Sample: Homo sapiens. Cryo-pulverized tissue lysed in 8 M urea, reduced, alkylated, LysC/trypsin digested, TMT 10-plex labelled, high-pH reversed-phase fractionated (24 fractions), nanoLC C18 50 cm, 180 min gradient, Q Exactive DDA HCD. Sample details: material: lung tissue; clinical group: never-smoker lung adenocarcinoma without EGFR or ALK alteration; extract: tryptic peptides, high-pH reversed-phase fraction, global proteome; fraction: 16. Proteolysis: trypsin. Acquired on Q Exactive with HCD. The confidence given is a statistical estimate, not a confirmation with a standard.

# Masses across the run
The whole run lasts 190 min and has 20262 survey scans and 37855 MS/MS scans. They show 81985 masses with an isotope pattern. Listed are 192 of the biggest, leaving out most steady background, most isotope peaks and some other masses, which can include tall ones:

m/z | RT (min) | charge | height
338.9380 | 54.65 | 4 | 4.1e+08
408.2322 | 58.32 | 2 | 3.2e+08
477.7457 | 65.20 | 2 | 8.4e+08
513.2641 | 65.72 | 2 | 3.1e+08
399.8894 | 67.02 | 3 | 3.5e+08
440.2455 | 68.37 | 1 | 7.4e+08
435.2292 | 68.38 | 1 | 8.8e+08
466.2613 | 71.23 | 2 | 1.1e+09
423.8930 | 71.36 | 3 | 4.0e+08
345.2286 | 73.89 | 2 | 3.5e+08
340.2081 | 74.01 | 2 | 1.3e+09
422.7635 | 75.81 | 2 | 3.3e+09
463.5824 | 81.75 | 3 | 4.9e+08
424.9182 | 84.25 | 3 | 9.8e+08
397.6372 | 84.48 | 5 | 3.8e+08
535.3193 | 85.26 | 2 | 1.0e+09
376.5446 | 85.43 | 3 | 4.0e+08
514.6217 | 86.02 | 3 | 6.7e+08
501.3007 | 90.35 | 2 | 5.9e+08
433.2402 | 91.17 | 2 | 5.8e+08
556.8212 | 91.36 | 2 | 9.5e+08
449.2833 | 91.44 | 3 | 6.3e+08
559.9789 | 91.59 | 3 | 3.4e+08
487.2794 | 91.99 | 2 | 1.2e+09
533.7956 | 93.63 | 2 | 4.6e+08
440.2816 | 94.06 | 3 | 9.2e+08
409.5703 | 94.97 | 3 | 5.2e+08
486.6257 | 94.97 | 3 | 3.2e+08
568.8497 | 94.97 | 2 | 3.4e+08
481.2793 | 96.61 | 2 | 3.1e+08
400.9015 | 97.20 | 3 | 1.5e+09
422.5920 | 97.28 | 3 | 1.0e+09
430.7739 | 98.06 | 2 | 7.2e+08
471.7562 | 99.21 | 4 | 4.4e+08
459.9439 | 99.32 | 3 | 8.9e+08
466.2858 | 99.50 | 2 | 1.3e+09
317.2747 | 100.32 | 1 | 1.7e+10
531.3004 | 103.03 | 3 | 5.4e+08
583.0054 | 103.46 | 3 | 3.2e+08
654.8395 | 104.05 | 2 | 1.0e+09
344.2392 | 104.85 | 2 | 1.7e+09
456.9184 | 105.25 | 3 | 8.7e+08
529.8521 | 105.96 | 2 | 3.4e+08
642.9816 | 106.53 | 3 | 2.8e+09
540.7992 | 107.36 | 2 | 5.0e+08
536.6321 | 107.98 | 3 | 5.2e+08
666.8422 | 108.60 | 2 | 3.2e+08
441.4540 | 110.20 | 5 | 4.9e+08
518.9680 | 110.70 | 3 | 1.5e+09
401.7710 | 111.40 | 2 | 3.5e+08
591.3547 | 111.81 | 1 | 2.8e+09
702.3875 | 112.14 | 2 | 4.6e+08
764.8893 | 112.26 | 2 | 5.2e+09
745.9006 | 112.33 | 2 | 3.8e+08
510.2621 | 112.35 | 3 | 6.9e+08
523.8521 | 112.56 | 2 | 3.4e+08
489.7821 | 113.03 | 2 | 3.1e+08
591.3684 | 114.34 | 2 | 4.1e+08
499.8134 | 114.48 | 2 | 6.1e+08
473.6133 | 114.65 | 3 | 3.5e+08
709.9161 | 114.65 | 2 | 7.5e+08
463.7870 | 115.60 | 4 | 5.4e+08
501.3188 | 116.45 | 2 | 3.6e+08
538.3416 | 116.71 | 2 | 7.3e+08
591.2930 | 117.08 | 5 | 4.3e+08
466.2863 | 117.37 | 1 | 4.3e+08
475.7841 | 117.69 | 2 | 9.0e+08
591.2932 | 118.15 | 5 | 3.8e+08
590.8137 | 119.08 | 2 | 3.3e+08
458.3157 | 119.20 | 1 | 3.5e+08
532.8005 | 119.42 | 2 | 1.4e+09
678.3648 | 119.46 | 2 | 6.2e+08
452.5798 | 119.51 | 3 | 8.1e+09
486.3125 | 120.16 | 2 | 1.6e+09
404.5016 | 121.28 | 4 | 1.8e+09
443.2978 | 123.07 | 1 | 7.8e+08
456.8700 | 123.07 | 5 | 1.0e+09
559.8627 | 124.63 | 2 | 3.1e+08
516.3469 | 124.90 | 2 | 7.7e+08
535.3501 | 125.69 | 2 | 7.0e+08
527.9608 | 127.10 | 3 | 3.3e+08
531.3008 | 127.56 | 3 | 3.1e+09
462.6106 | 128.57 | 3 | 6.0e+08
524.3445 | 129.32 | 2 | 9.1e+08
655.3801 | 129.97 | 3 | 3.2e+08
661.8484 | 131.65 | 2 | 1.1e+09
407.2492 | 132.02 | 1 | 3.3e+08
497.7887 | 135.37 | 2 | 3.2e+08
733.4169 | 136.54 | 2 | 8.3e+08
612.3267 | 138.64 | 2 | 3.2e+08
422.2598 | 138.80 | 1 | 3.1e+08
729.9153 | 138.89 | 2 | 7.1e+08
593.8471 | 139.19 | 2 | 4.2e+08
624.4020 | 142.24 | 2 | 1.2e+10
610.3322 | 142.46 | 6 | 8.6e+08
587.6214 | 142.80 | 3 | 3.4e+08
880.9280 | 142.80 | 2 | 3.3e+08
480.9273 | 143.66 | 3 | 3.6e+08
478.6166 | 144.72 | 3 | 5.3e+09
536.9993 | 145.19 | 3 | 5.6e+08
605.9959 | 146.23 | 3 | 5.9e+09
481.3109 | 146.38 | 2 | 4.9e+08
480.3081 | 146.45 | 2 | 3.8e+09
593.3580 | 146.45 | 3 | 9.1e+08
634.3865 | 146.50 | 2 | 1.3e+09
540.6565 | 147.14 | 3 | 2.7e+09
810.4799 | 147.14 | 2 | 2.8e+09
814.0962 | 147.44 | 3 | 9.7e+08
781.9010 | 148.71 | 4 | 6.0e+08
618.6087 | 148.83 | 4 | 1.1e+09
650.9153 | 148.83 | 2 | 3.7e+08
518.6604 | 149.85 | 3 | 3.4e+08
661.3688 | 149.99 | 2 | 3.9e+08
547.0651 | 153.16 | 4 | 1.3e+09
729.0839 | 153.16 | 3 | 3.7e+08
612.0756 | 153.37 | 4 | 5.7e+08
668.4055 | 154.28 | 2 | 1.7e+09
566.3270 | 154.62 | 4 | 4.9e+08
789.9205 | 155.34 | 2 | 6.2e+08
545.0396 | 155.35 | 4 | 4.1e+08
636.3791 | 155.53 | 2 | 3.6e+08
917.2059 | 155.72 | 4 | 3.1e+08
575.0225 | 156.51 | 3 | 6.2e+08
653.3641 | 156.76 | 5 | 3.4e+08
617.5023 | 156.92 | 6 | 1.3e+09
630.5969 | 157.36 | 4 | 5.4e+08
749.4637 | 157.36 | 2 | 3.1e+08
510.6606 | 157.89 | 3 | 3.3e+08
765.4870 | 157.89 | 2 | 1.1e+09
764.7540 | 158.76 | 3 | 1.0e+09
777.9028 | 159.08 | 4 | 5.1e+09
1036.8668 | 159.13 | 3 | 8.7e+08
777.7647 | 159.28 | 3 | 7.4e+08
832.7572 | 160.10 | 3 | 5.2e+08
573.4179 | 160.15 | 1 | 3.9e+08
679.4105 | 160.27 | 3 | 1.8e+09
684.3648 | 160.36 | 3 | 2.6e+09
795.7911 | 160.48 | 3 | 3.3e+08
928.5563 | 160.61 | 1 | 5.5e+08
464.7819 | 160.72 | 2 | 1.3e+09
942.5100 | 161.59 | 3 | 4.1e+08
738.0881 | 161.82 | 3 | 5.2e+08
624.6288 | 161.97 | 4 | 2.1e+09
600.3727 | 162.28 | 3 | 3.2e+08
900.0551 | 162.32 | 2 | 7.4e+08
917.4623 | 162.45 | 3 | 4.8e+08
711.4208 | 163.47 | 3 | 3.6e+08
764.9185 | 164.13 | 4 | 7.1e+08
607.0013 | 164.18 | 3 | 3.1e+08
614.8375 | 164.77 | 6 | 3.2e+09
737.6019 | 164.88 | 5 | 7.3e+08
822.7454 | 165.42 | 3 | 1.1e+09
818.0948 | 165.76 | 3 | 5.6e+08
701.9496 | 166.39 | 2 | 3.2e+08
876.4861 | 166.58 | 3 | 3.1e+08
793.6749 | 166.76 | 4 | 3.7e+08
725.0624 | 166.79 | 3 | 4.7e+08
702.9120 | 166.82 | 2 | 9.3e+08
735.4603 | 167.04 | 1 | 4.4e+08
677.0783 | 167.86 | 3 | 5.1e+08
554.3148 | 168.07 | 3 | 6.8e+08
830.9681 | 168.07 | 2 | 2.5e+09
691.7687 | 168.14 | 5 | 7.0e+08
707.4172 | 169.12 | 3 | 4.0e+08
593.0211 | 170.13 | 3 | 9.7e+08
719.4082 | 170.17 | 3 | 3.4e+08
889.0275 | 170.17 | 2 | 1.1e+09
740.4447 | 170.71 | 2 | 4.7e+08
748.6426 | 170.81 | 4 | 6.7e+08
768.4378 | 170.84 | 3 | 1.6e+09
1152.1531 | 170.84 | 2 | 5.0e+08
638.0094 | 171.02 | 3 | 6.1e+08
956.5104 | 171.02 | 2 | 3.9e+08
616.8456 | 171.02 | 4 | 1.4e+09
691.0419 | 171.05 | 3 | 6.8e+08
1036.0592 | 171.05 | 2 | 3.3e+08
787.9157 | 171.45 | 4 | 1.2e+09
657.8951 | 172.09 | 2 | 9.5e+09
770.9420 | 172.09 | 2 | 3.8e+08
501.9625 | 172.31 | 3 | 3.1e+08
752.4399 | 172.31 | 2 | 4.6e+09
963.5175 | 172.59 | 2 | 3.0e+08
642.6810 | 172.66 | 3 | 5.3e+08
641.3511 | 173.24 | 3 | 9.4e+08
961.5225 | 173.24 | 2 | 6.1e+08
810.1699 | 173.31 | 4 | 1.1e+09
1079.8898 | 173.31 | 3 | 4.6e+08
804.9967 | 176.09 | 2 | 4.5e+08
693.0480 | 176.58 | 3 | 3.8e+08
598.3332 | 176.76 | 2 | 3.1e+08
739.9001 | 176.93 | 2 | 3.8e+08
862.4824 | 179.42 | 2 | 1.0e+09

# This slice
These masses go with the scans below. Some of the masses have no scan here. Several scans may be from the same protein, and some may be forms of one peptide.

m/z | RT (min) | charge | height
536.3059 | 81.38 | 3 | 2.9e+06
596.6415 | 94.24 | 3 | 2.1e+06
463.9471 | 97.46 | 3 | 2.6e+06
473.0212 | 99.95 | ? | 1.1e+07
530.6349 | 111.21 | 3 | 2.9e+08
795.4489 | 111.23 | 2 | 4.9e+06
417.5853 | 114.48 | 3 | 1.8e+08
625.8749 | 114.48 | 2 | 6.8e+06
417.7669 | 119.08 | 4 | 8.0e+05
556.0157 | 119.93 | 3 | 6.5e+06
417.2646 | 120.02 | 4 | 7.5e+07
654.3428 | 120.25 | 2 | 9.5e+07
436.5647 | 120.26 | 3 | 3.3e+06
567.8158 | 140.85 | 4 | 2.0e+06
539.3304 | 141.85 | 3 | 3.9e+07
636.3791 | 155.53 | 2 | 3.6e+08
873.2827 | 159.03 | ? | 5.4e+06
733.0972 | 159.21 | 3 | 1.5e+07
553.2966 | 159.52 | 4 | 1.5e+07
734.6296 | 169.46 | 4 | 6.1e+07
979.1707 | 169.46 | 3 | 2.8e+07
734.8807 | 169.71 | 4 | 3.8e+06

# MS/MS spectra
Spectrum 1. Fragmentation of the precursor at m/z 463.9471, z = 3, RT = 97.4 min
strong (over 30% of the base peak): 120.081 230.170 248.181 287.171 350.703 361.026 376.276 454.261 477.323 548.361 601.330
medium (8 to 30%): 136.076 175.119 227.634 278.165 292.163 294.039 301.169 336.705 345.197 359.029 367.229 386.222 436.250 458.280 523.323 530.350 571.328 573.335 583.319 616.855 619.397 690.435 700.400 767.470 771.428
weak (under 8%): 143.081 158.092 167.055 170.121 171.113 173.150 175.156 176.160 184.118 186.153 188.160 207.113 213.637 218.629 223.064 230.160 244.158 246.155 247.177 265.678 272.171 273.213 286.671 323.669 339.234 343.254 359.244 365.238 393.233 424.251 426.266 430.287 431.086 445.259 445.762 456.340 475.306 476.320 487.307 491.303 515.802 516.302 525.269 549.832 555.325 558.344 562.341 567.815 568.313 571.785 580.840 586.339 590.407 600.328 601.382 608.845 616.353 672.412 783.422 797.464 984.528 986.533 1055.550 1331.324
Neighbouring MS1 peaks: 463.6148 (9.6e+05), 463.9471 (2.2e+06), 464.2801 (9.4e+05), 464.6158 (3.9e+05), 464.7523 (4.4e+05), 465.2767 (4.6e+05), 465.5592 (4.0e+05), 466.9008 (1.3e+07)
Labelled peaks: 120.081 -> immonium F, 143.081 -> internal AA, 171.113 -> internal VA, 184.118 -> b1(2+), 218.629 -> b2-H2O(2+), 227.634 -> b2(2+), 230.160 -> y2-H2O(2+), 230.170 -> intact tag, 265.678 -> y3-H2O(2+), 292.163 -> b3-H2O(2+), 301.169 -> b3(2+), 339.234 -> a1, 350.703 -> b4(2+), 367.229 -> b1, 376.276 -> y1, 386.222 -> b5(2+), 426.266 -> a2, 436.250 -> b2-H2O, 454.261 -> b2, 477.323 -> y2, 530.350 -> y3-H2O, 548.361 -> y3, 573.335 -> a3, 583.319 -> b3-H2O, 601.330 -> b3, 601.382 -> y4-H2O, 619.397 -> y4, 690.435 -> y5, 700.400 -> b4, 771.428 -> b5
Likeliest peptide: [TMT6plex]-HSFVAAATK[TMT6plex] (very strong)

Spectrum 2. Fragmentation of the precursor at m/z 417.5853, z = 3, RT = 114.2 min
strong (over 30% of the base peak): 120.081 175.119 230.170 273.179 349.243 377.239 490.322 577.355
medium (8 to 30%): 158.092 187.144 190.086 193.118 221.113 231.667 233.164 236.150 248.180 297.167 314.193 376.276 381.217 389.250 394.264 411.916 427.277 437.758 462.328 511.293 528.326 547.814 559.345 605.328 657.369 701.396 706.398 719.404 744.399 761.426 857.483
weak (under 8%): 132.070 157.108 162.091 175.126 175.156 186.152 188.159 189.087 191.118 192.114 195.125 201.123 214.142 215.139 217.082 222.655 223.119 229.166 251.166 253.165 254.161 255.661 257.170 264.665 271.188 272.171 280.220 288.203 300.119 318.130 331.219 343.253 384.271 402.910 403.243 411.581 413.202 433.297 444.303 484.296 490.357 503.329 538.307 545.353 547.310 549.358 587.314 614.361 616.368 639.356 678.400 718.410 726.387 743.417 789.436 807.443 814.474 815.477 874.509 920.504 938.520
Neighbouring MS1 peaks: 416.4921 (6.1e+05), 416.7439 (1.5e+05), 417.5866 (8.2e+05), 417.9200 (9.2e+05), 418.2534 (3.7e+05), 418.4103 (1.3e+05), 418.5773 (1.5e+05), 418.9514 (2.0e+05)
Labelled peaks: 120.081 -> immonium F, 157.108 -> y1-H2O, 158.092 -> y1-NH3, 175.119 -> y1, 187.144 -> internal TL-CO, 189.087 -> internal SE-CO, 201.123 -> internal IS, 214.142 -> y3-NH3(2+), 215.139 -> internal TL, 217.082 -> internal SE, 222.655 -> y3(2+), 230.170 -> intact tag, 264.665 -> y4-NH3(2+), 273.179 -> y4(2+), 300.119 -> internal SET-H2O, 314.193 -> y2-NH3, 318.130 -> internal SET, 331.219 -> y2, 349.243 -> a1, 377.239 -> b1, 381.217 -> y6(2+), 411.581 -> precursor-H2O(3+), 411.916 -> precursor-H2O(3+) iso1, 427.277 -> y3-NH3, 437.758 -> y7(2+), 444.303 -> y3, 462.328 -> a2, 490.322 -> b2, 528.326 -> y4-NH3, 545.353 -> y4, 549.358 -> a3, 559.345 -> b3-H2O, 577.355 -> b3, 657.369 -> y5-NH3, 678.400 -> a4, 706.398 -> b4, 743.417 -> y6-H2O, 744.399 -> y6-NH3, 761.426 -> y6, 789.436 -> b5-H2O, 807.443 -> b5, 857.483 -> y7-NH3, 874.509 -> y7
Likeliest peptide: [TMT6plex]-FISETLRR (very strong)

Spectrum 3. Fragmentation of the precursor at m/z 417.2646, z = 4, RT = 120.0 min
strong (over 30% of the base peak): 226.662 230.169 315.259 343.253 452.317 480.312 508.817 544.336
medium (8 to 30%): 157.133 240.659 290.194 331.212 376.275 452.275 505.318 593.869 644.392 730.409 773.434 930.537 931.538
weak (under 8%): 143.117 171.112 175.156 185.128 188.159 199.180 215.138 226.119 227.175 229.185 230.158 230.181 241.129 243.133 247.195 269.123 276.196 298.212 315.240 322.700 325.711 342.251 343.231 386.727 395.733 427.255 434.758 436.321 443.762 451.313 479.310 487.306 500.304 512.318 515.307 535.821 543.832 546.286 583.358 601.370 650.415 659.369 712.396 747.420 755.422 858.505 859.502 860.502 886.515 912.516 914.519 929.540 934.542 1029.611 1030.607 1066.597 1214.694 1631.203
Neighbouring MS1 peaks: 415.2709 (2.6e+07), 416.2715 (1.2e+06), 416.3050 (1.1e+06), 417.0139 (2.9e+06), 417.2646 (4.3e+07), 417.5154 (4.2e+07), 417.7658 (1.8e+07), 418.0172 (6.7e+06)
Labelled peaks: 143.117 -> internal VA-CO, 157.133 -> internal AI-CO, 171.112 -> internal VA, 185.128 -> internal AI, 199.180 -> internal IL-CO, 215.138 -> internal LE-CO, 227.175 -> internal IL, 230.169 -> intact tag, 240.659 -> b2(2+), 243.133 -> internal LE, 290.194 -> b3(2+), 298.212 -> internal AIL, 315.259 -> a1, 322.700 -> y3-NH3(2+), 325.711 -> b4(2+), 331.212 -> y3(2+), 343.253 -> b1, 376.275 -> y1, 386.727 -> y4-H2O(2+), 395.733 -> y4(2+), 427.255 -> internal AILE, 443.762 -> y5-NH3(2+), 452.275 -> y5(2+), 452.317 -> a2, 480.312 -> b2, 487.306 -> y2-H2O, 500.304 -> y6-NH3(2+), 505.318 -> y2, 508.817 -> y6(2+), 512.318 -> internal ILER, 535.821 -> y7-NH3(2+), 544.336 -> y7(2+), 593.869 -> y8(2+), 644.392 -> y3-NH3, 650.415 -> b4, 773.434 -> y4-NH3, 886.515 -> y5-NH3
Likeliest peptide: [TMT6plex]-LHVAILEREK[TMT6plex] (very strong)

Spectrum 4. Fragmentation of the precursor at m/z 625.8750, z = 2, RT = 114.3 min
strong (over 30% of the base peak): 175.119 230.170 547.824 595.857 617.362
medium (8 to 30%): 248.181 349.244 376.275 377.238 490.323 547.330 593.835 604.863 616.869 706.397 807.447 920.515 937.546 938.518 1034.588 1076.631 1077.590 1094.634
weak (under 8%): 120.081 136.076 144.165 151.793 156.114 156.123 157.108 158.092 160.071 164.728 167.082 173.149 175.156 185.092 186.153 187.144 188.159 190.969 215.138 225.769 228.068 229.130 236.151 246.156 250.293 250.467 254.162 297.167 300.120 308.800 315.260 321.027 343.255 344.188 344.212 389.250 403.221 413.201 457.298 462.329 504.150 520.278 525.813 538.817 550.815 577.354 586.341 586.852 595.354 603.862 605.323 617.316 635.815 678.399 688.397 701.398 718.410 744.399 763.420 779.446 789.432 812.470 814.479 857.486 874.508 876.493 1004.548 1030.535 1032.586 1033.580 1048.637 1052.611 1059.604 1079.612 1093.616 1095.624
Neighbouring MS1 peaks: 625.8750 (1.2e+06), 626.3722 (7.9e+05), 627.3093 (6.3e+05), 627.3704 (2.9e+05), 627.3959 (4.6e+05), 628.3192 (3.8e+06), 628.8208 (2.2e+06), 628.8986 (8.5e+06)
Same neutral mass as scan 2, at another charge and at about the same time. The peaks in common include that scan's b1, b2, b3, b4, b5, y1 and y7.
Labelled peaks: 120.081 -> immonium F, 157.108 -> y1-H2O, 158.092 -> y1-NH3, 175.119 -> y1, 187.144 -> internal TL-CO, 215.138 -> internal TL, 230.170 -> intact tag, 349.244 -> a1, 377.238 -> b1, 462.329 -> a2, 490.323 -> b2, 538.817 -> b7(2+), 577.354 -> b3, 616.869 -> precursor-H2O(2+), 617.362 -> precursor-NH3(2+), 678.399 -> a4, 706.397 -> b4, 744.399 -> y6-NH3, 779.446 -> a5, 789.432 -> b5-H2O, 807.447 -> b5, 857.486 -> y7-NH3, 874.508 -> y7, 1048.637 -> a7, 1059.604 -> b7-NH3, 1076.631 -> b7
Likeliest peptide: [TMT6plex]-FISETLRR (very strong)

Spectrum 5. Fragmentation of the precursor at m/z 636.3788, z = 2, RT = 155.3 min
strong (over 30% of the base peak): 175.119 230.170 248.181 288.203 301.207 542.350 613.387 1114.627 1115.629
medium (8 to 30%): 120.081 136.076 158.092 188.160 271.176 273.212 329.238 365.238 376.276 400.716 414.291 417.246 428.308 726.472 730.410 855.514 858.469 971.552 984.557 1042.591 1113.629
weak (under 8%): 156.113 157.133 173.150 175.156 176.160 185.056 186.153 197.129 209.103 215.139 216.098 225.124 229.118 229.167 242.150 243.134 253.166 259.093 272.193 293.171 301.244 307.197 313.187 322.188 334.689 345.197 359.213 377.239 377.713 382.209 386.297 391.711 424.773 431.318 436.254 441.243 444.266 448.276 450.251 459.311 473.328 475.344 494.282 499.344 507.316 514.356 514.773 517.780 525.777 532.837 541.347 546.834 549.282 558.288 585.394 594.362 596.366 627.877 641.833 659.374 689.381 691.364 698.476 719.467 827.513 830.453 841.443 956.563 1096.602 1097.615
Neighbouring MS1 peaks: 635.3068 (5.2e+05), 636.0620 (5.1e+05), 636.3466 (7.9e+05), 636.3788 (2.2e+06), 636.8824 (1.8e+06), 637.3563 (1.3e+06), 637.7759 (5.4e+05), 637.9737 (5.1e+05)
Labelled peaks: 158.092 -> y1-NH3, 175.119 -> y1, 215.139 -> internal LE-CO, 225.124 -> internal LE-H2O, 230.170 -> intact tag, 242.150 -> internal LQ, 243.134 -> internal LE, 259.093 -> internal EE, 271.176 -> y2-NH3, 273.212 -> a1, 288.203 -> y2, 301.207 -> b1, 313.187 -> internal LQA, 386.297 -> a2, 414.291 -> b2, 417.246 -> y3, 514.356 -> a3, 542.350 -> b3, 585.394 -> a4, 596.366 -> b4-NH3, 613.387 -> b4, 659.374 -> y5, 698.476 -> a5, 726.472 -> b5, 730.410 -> y6, 841.443 -> y7-NH3, 855.514 -> b6, 858.469 -> y7, 956.563 -> a7, 971.552 -> y8, 984.557 -> b7
Likeliest peptide: [TMT6plex]-ALQALEELR (very strong)

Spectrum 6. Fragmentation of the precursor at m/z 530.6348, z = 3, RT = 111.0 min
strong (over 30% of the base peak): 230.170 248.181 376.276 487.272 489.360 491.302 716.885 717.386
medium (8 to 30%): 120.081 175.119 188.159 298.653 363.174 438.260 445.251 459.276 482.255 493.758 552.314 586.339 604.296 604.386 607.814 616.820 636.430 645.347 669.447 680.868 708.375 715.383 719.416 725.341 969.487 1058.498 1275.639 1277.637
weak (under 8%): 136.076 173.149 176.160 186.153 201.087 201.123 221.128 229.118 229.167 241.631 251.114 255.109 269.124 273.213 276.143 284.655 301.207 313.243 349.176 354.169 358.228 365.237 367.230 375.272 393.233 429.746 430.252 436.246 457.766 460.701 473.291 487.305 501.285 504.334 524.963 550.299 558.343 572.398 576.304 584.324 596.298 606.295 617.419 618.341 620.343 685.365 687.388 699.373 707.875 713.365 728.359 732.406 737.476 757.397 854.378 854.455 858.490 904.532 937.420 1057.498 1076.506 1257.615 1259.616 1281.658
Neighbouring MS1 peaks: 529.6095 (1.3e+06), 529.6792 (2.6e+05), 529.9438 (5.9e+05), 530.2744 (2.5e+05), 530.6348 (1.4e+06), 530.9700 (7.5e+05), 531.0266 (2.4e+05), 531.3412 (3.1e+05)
Labelled peaks: 230.170 -> intact tag, 273.213 -> a1, 301.207 -> b1, 358.228 -> b2, 376.276 -> y1, 429.746 -> y5-NH3(2+), 430.252 -> y5-NH3(2+) iso1, 436.246 -> b6(2+), 438.260 -> y5(2+), 459.276 -> a3, 473.291 -> y2-H2O, 487.272 -> b3, 491.302 -> y2, 493.758 -> b7(2+), 524.963 -> precursor-NH3(3+), 550.299 -> b8(2+), 552.314 -> y7(2+), 558.343 -> a4, 586.339 -> b4, 604.386 -> y3, 607.814 -> b9(2+), 645.347 -> y9(2+), 687.388 -> a5, 715.383 -> b5, 719.416 -> y4, 854.455 -> b6-NH3, 858.490 -> y5-NH3, 969.487 -> b7-NH3
Likeliest peptide: [TMT6plex]-AGEVERDLDK[TMT6plex] (very strong)

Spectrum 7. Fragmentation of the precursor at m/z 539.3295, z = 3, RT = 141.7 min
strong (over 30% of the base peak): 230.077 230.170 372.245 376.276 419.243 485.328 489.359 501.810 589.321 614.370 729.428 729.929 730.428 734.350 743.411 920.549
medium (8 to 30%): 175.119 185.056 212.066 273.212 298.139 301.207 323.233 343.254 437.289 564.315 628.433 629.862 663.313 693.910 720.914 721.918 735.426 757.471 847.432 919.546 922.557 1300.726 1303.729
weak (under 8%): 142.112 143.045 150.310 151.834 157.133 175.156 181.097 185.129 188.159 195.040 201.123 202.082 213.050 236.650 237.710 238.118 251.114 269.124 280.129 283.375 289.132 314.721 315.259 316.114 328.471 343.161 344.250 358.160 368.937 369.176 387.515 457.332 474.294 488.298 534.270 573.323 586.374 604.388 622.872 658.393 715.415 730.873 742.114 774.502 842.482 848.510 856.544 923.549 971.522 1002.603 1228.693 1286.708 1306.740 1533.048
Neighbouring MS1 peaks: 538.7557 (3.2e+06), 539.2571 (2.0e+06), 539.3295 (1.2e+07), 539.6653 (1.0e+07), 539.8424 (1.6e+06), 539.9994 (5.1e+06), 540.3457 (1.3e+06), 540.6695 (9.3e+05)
Labelled peaks: 230.170 -> intact tag, 273.212 -> a1, 301.207 -> b1, 314.721 -> y3-NH3(2+), 323.233 -> y3(2+), 344.250 -> a2, 358.160 -> internal EEV, 372.245 -> b2, 376.276 -> y1, 437.289 -> y5(2+), 457.332 -> a3, 485.328 -> b3, 489.359 -> y2, 501.810 -> y6(2+), 564.315 -> b8(2+), 586.374 -> a4, 614.370 -> b4, 622.872 -> y8(2+), 628.433 -> y3-NH3, 658.393 -> y9(2+), 715.415 -> a5, 743.411 -> b5, 757.471 -> y4-NH3, 774.502 -> y4, 842.482 -> b6, 856.544 -> y5-NH3, 971.522 -> b7
Likeliest peptide: [TMT6plex]-AALEEVERLK[TMT6plex] (very strong)

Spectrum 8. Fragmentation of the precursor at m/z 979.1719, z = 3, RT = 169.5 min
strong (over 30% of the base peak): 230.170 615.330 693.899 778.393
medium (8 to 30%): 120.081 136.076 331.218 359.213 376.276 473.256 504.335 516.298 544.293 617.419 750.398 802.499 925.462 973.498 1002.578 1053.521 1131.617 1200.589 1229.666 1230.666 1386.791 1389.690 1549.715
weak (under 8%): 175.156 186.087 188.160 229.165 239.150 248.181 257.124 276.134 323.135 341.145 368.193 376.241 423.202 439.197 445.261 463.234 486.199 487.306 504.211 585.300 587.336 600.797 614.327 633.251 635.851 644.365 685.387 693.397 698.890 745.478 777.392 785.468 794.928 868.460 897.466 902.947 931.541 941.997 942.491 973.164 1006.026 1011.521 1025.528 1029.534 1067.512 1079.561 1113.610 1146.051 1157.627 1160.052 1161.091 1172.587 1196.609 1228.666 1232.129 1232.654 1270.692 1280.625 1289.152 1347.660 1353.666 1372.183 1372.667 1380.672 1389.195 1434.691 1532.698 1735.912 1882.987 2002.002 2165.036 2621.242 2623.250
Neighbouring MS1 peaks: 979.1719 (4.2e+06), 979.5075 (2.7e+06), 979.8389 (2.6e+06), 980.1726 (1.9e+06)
Labelled peaks: 120.081 -> immonium F, 136.076 -> immonium Y, 186.087 -> internal NA, 230.170 -> intact tag, 257.124 -> internal NAA, 276.134 -> internal FQ, 331.218 -> a1, 359.213 -> b1, 376.276 -> y1, 423.202 -> internal FQF, 439.197 -> internal YFQ, 445.261 -> a2, 473.256 -> b2, 487.306 -> y2-NH3, 504.335 -> y2, 516.298 -> a3, 544.293 -> b3, 587.336 -> a4, 615.330 -> b4, 617.419 -> y3, 635.851 -> y9-NH3(2+), 644.365 -> y9(2+), 685.387 -> y10-NH3(2+), 693.899 -> y10(2+), 745.478 -> y4, 750.398 -> a5, 778.393 -> b5, 785.468 -> y5-NH3, 794.928 -> y12(2+), 802.499 -> y5, 868.460 -> y13(2+), 897.466 -> a6, 902.947 -> b13(2+), 925.462 -> b6, 931.541 -> y6, 941.997 -> y14(2+), 942.491 -> y14(2+) iso1, 973.164 -> precursor-H2O(3+), 973.498 -> precursor-NH3(3+), 1002.578 -> y7, 1006.026 -> y15(2+), 1025.528 -> a7, 1053.521 -> b7, 1067.512 -> b16(2+), 1079.561 -> y16(2+), 1113.610 -> y8-H2O, 1131.617 -> y8, 1160.052 -> b18(2+), 1161.091 -> y17(2+), 1172.587 -> a8, 1196.609 -> y18(2+), 1200.589 -> b8, 1232.129 -> y19(2+), 1270.692 -> y9-NH3, 1280.625 -> b20(2+), 1289.152 -> y20(2+), 1347.660 -> b9, 1386.791 -> y10, 1434.691 -> b10, 1532.698 -> b11-NH3, 1549.715 -> b11, 1735.912 -> y13, 1882.987 -> y14
Likeliest peptide: [TMT6plex]-ENAAYFQFFSDVREAEGQLQK[TMT6plex] (very strong)

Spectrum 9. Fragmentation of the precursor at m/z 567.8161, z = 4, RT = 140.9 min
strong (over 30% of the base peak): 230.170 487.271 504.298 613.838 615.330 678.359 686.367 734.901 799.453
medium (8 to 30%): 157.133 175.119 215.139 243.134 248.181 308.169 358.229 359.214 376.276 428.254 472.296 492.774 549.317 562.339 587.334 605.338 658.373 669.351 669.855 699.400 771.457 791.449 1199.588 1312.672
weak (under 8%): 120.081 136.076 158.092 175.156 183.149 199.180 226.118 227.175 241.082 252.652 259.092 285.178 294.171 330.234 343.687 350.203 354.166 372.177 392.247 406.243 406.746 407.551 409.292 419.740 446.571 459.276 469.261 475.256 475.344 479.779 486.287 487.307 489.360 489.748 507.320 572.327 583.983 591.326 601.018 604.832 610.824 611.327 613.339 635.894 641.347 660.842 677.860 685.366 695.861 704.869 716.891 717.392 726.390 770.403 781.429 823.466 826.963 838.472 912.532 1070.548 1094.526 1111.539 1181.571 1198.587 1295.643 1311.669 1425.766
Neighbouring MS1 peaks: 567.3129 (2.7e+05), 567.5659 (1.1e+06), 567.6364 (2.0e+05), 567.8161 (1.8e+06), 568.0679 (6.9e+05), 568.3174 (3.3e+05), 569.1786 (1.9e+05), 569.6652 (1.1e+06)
Labelled peaks: 199.180 -> internal LL-CO, 215.139 -> internal LE-CO, 227.175 -> internal LL, 230.170 -> intact tag, 241.082 -> internal EE-H2O, 243.134 -> internal LE, 259.092 -> internal EE, 330.234 -> a1, 350.203 -> y4(2+), 354.166 -> internal LEE-H2O, 358.229 -> b1, 372.177 -> internal LEE, 376.276 -> y1, 419.740 -> y5-NH3(2+), 428.254 -> y5(2+), 459.276 -> a2, 469.261 -> b2-H2O, 487.271 -> b2, 487.307 -> y2-H2O, 492.774 -> y6(2+), 549.317 -> y7(2+), 562.339 -> y3, 587.334 -> a3, 604.832 -> y8-H2O(2+), 605.338 -> y8-H2O(2+) iso1, 613.838 -> y8(2+), 615.330 -> b3, 658.373 -> a4, 678.359 -> y9(2+), 686.367 -> b4, 699.400 -> y4, 726.390 -> y10-NH3(2+), 734.901 -> y10(2+), 771.457 -> a5, 791.449 -> y11(2+), 799.453 -> b5, 826.963 -> y12(2+), 838.472 -> y5-NH3, 912.532 -> b6
Likeliest peptide: [TMT6plex]-QEQALLEEIERHGEK[TMT6plex] selected as M+1 (very strong)

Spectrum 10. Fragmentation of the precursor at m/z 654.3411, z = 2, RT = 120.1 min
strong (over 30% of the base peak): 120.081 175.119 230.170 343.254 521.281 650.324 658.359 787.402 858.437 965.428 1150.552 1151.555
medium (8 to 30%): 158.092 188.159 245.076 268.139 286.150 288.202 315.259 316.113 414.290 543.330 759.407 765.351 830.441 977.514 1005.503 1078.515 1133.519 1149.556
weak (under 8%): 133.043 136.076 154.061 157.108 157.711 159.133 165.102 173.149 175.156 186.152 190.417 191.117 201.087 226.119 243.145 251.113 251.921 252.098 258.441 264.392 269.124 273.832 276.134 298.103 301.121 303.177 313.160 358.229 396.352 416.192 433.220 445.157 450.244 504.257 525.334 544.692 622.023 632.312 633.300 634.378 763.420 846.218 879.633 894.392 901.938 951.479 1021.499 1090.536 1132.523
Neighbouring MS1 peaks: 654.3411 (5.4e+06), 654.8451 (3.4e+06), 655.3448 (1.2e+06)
Labelled peaks: 120.081 -> immonium F, 157.108 -> y1-H2O, 158.092 -> y1-NH3, 175.119 -> y1, 201.087 -> internal AE, 230.170 -> intact tag, 245.076 -> internal ED, 276.134 -> internal FQ, 286.150 -> y2-NH3, 298.103 -> internal AED-H2O, 303.177 -> y2, 315.259 -> a1, 316.113 -> internal AED, 343.254 -> b1, 414.290 -> b2, 433.220 -> y3-NH3, 445.157 -> internal AEDE, 450.244 -> y3, 504.257 -> y4-NH3, 521.281 -> y4, 543.330 -> b3, 632.312 -> y5-H2O, 633.300 -> y5-NH3, 650.324 -> y5, 658.359 -> b4, 759.407 -> a5, 765.351 -> y6, 787.402 -> b5, 830.441 -> a6, 858.437 -> b6, 894.392 -> y7, 965.428 -> y8, 977.514 -> a7, 1005.503 -> b7
Likeliest peptide: [TMT6plex]-LAEDEAFQR (very strong)
Probable co-eluting peptide: [TMT6plex]-QLYEEEIR, charge 2, m/z 654.85; its peaks: 288.202 -> y2, 634.378 -> b3, 763.420 -> b4, 951.479 -> y7, 1021.499 -> b6

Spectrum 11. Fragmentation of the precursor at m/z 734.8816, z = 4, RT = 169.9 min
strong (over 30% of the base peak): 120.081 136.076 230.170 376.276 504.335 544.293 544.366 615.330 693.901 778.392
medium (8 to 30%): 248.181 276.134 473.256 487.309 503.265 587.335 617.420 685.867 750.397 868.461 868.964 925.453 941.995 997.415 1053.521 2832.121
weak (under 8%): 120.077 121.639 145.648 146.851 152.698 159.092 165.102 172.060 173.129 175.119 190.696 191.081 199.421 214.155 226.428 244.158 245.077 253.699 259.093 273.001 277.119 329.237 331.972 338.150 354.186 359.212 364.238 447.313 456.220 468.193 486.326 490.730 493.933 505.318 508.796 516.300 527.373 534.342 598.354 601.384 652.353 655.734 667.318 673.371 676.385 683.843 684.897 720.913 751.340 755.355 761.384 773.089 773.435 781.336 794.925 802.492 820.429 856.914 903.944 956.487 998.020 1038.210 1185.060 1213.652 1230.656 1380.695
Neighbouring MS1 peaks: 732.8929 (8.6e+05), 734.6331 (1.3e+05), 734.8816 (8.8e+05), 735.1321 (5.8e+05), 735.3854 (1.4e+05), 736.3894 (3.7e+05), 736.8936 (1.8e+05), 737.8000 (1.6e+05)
Labelled peaks: 120.081 -> immonium F, 136.076 -> immonium Y, 230.170 -> intact tag, 244.158 -> y2-NH3(2+), 276.134 -> internal FQ, 359.212 -> b1, 376.276 -> y1, 473.256 -> b2, 486.326 -> y2-H2O, 487.309 -> y2-NH3, 504.335 -> y2, 516.300 -> a3, 544.293 -> b3, 587.335 -> a4, 615.330 -> b4, 617.420 -> y3, 684.897 -> y10-H2O(2+), 693.901 -> y10(2+), 750.397 -> a5, 778.392 -> b5, 794.925 -> y12(2+), 802.492 -> y5, 868.461 -> y13(2+), 868.964 -> y13(2+) iso1, 925.453 -> b6, 941.995 -> y14(2+), 1053.521 -> b7
Likeliest peptide: [TMT6plex]-ENAAYFQFFSDVREAEGQLQK[TMT6plex] selected as M+1 (very strong)

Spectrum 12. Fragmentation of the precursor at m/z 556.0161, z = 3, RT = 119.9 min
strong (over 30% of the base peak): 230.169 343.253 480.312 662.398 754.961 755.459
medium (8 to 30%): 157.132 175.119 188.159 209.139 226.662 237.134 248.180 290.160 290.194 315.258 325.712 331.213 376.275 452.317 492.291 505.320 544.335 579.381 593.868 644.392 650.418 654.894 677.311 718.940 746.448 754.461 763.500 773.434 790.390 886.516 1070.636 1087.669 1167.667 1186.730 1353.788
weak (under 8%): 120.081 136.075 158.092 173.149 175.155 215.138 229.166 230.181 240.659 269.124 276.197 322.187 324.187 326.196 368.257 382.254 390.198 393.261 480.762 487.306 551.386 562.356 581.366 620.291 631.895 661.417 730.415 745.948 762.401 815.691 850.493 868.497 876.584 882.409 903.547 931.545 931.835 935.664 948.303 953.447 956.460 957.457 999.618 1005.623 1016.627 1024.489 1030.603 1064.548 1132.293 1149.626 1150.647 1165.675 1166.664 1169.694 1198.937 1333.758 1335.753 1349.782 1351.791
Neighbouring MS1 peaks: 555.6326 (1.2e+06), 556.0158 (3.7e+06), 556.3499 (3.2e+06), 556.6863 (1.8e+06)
Same neutral mass as scan 3, at another charge and at about the same time. Shared peaks include that scan's b3(2+), b4, b4(2+), y1, y2, y3(2+), y7(2+) and y8(2+).
Labelled peaks: 209.139 -> internal HV-CO, 230.169 -> intact tag, 237.134 -> internal HV, 240.659 -> b2(2+), 290.194 -> b3(2+), 315.258 -> a1, 325.712 -> b4(2+), 331.213 -> y3(2+), 343.253 -> b1, 376.275 -> y1, 382.254 -> b5(2+), 452.317 -> a2, 480.312 -> b2, 487.306 -> y2-H2O, 505.320 -> y2, 544.335 -> y7(2+), 551.386 -> a3, 579.381 -> b3, 581.366 -> b8(2+), 593.868 -> y8(2+), 644.392 -> y3-NH3, 650.418 -> b4, 661.417 -> y3, 662.398 -> y9(2+), 763.500 -> b5, 773.434 -> y4-NH3, 876.584 -> b6, 886.516 -> y5-NH3, 903.547 -> y5, 1005.623 -> b7, 1016.627 -> y6, 1070.636 -> y7-NH3, 1087.669 -> y7, 1186.730 -> y8
Likeliest peptide: [TMT6plex]-LHVAILEREK[TMT6plex] (very strong)

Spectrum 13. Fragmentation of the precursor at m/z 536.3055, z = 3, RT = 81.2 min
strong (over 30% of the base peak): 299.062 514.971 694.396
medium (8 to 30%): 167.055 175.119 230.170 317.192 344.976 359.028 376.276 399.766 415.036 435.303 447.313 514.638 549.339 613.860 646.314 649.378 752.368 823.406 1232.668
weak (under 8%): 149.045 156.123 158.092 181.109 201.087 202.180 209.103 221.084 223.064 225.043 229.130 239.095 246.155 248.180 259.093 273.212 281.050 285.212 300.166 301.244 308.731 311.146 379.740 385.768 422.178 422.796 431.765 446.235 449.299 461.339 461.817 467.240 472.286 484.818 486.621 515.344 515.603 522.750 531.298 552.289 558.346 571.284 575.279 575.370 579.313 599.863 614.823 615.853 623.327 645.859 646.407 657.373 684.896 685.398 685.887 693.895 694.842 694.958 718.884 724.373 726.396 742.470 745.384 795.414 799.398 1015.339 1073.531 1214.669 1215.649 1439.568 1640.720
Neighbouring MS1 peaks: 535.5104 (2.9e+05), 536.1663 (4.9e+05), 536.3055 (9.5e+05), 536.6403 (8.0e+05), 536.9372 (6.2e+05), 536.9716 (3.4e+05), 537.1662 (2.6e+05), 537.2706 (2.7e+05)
Labelled peaks: 158.092 -> y1-NH3, 175.119 -> y1, 229.130 -> y2-NH3, 230.170 -> intact tag, 246.155 -> y2, 300.166 -> y3-NH3, 317.192 -> y3, 431.765 -> b3(2+), 446.235 -> y4, 514.971 -> precursor-CH4SO(3+), 575.279 -> y5, 615.853 -> y9(2+), 645.859 -> b7(2+), 646.314 -> y6, 745.384 -> y7
Likeliest peptide: [TMT6plex]-M[Oxidation]K[TMT6plex]QVAEEAAR (strong)

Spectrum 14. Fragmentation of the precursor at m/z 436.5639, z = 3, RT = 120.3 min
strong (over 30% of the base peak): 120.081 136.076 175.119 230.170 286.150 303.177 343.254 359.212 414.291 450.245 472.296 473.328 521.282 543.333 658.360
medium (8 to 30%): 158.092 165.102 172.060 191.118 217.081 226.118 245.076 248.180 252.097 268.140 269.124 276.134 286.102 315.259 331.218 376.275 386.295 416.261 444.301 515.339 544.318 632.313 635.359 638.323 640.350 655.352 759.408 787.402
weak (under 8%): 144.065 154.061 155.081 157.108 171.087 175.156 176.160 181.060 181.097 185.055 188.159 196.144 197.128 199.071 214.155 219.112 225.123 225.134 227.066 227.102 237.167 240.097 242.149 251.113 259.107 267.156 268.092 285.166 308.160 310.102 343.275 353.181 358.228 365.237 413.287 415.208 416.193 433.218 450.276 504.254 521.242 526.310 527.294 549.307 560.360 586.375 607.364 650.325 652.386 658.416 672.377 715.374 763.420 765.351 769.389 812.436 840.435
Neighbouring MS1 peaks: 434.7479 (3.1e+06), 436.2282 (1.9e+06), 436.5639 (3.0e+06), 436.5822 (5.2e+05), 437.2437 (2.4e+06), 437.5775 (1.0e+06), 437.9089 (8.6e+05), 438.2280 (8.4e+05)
Same neutral mass as scan 10, at another charge and at about the same time. Recurring here: that scan's b4, b5, y1, y2, y3, y4, y5 and y6.
Labelled peaks: 120.081 -> immonium F, 157.108 -> y1-H2O, 158.092 -> y1-NH3, 175.119 -> y1, 191.118 -> internal AF-CO, 217.081 -> internal ED-CO, 219.112 -> internal AF, 227.066 -> internal ED-H2O, 230.170 -> intact tag, 245.076 -> internal ED, 276.134 -> internal FQ, 285.166 -> y2-H2O, 286.150 -> y2-NH3, 303.177 -> y2, 315.259 -> a1, 343.254 -> b1, 386.295 -> a2, 414.291 -> b2, 433.218 -> y3-NH3, 450.245 -> y3, 504.254 -> y4-NH3, 515.339 -> a3, 521.282 -> y4, 543.333 -> b3, 632.313 -> y5-H2O, 640.350 -> b4-H2O, 650.325 -> y5, 658.360 -> b4, 759.408 -> a5, 765.351 -> y6, 769.389 -> b5-H2O, 787.402 -> b5, 840.435 -> b6-H2O
Likeliest peptide: [TMT6plex]-LAEDEAFQR (very strong)

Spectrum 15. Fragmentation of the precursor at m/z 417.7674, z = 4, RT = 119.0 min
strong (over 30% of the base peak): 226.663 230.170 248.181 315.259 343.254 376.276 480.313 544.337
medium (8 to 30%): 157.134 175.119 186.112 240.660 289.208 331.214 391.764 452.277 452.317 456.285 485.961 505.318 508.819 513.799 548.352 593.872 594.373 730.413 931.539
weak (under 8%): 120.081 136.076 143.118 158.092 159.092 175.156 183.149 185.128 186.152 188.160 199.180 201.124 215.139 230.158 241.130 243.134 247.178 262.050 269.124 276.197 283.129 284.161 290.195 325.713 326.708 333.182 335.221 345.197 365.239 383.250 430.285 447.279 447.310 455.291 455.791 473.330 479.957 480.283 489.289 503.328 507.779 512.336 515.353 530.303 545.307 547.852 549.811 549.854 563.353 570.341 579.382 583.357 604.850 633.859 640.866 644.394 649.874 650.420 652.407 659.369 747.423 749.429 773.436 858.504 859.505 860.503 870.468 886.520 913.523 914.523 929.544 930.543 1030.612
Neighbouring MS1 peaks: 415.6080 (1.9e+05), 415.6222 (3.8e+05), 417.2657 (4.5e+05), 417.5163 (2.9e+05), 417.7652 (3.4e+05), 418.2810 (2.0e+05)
Labelled peaks: 157.134 -> internal AI-CO, 185.128 -> internal AI, 215.139 -> internal LE-CO, 230.170 -> intact tag, 240.660 -> b2(2+), 243.134 -> internal LE, 290.195 -> b3(2+), 315.259 -> a1, 325.713 -> b4(2+), 331.214 -> y3(2+), 343.254 -> b1, 376.276 -> y1, 452.277 -> y5(2+), 452.317 -> a2, 480.313 -> b2, 505.318 -> y2, 508.819 -> y6(2+), 544.337 -> y7(2+), 579.382 -> b3, 593.872 -> y8(2+), 594.373 -> y8(2+) iso1, 644.394 -> y3-NH3, 650.420 -> b4, 773.436 -> y4-NH3, 886.520 -> y5-NH3
Likeliest peptide: [TMT6plex]-LHVAILEREK[TMT6plex] selected as M+2 (very strong)

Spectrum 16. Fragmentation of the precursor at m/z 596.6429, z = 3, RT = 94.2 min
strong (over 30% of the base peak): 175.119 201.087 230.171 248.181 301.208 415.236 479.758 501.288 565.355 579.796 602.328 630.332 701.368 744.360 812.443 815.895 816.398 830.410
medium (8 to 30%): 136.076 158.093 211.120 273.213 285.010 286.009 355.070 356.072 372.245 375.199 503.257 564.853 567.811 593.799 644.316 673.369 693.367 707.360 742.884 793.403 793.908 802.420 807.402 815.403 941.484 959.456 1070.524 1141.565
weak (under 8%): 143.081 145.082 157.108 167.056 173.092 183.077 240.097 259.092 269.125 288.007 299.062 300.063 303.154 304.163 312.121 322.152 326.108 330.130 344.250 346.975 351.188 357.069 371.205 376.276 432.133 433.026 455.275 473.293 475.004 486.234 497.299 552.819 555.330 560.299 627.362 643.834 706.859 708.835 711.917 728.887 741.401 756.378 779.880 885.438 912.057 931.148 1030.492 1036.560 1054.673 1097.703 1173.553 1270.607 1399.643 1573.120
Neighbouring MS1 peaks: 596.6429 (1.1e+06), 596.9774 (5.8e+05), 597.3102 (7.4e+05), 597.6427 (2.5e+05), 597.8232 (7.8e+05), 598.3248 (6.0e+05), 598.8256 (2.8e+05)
Labelled peaks: 157.108 -> y1-H2O, 158.093 -> y1-NH3, 173.092 -> internal AE-CO, 175.119 -> y1, 183.077 -> internal AE-H2O, 201.087 -> internal AE, 230.171 -> intact tag, 259.092 -> internal EE, 273.213 -> a1, 301.208 -> b1, 304.163 -> y2, 312.121 -> internal AEE-H2O, 330.130 -> internal AEE, 344.250 -> a2, 371.205 -> y6-NH3(2+), 372.245 -> b2, 375.199 -> y3, 415.236 -> y7(2+), 455.275 -> internal ARVQ, 473.293 -> a3, 479.758 -> y8(2+), 486.234 -> y4-NH3, 501.288 -> b3, 503.257 -> y4, 579.796 -> y10(2+), 593.799 -> b9(2+), 602.328 -> y5, 630.332 -> b4, 644.316 -> y11(2+), 673.369 -> a5, 701.368 -> b5, 707.360 -> b11(2+), 708.835 -> y12(2+), 741.401 -> y6-NH3, 742.884 -> b12(2+), 744.360 -> y13(2+), 802.420 -> a6, 807.402 -> b13(2+), 812.443 -> y7-NH3, 830.410 -> b6, 941.484 -> y8-NH3, 959.456 -> b7, 1030.492 -> b8, 1070.524 -> y9-NH3, 1141.565 -> y10-NH3, 1270.607 -> y11-NH3, 1399.643 -> y12-NH3
Likeliest peptide: [TMT6plex]-AAEEAEEARVQAER (very strong)

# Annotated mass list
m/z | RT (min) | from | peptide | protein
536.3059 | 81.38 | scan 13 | [TMT6plex]-M[Oxidation]K[TMT6plex]QVAEEAAR | PLEC
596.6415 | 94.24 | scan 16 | [TMT6plex]-AAEEAEEARVQAER | PLEC
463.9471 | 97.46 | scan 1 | [TMT6plex]-HSFVAAATK[TMT6plex] | PLEC
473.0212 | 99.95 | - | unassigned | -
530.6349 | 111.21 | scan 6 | [TMT6plex]-AGEVERDLDK[TMT6plex] | PLEC
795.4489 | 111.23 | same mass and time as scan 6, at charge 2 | [TMT6plex]-AGEVERDLDK[TMT6plex] | PLEC
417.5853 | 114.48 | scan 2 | [TMT6plex]-FISETLRR | PLEC
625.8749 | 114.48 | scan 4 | [TMT6plex]-FISETLRR | PLEC
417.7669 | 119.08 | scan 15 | [TMT6plex]-LHVAILEREK[TMT6plex] selected as M+2 | PLEC
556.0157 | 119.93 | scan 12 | [TMT6plex]-LHVAILEREK[TMT6plex] | PLEC
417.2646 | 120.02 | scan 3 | [TMT6plex]-LHVAILEREK[TMT6plex] | PLEC
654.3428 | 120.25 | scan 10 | [TMT6plex]-LAEDEAFQR | PLEC
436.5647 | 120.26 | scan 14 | [TMT6plex]-LAEDEAFQR | PLEC
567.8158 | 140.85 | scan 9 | [TMT6plex]-QEQALLEEIERHGEK[TMT6plex] selected as M+1 | PLEC
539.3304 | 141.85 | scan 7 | [TMT6plex]-AALEEVERLK[TMT6plex] | PLEC
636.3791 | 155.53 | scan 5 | [TMT6plex]-ALQALEELR | PLEC
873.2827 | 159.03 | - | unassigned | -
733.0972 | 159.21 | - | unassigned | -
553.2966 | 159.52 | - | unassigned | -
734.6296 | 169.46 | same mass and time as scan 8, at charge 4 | [TMT6plex]-ENAAYFQFFSDVREAEGQLQK[TMT6plex] | PLEC
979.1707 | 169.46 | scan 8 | [TMT6plex]-ENAAYFQFFSDVREAEGQLQK[TMT6plex] | PLEC
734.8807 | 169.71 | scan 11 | [TMT6plex]-ENAAYFQFFSDVREAEGQLQK[TMT6plex] selected as M+1 | PLEC

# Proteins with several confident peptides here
- Scans 1, 2, 3, 4, 5, 6, 7, 8, 9, 10, 11, 12, 13, 14, 15 and 16: 11 peptides of Plectin (PLEC, Q15149). These scans cover residues 510-519, 572-581, 756-764, 857-877, 1387-1401, 1473-1480, 1671-1679, 2006-2014, 2143-2152, 2226-2239 and 2410-2419 of its 4684 residues.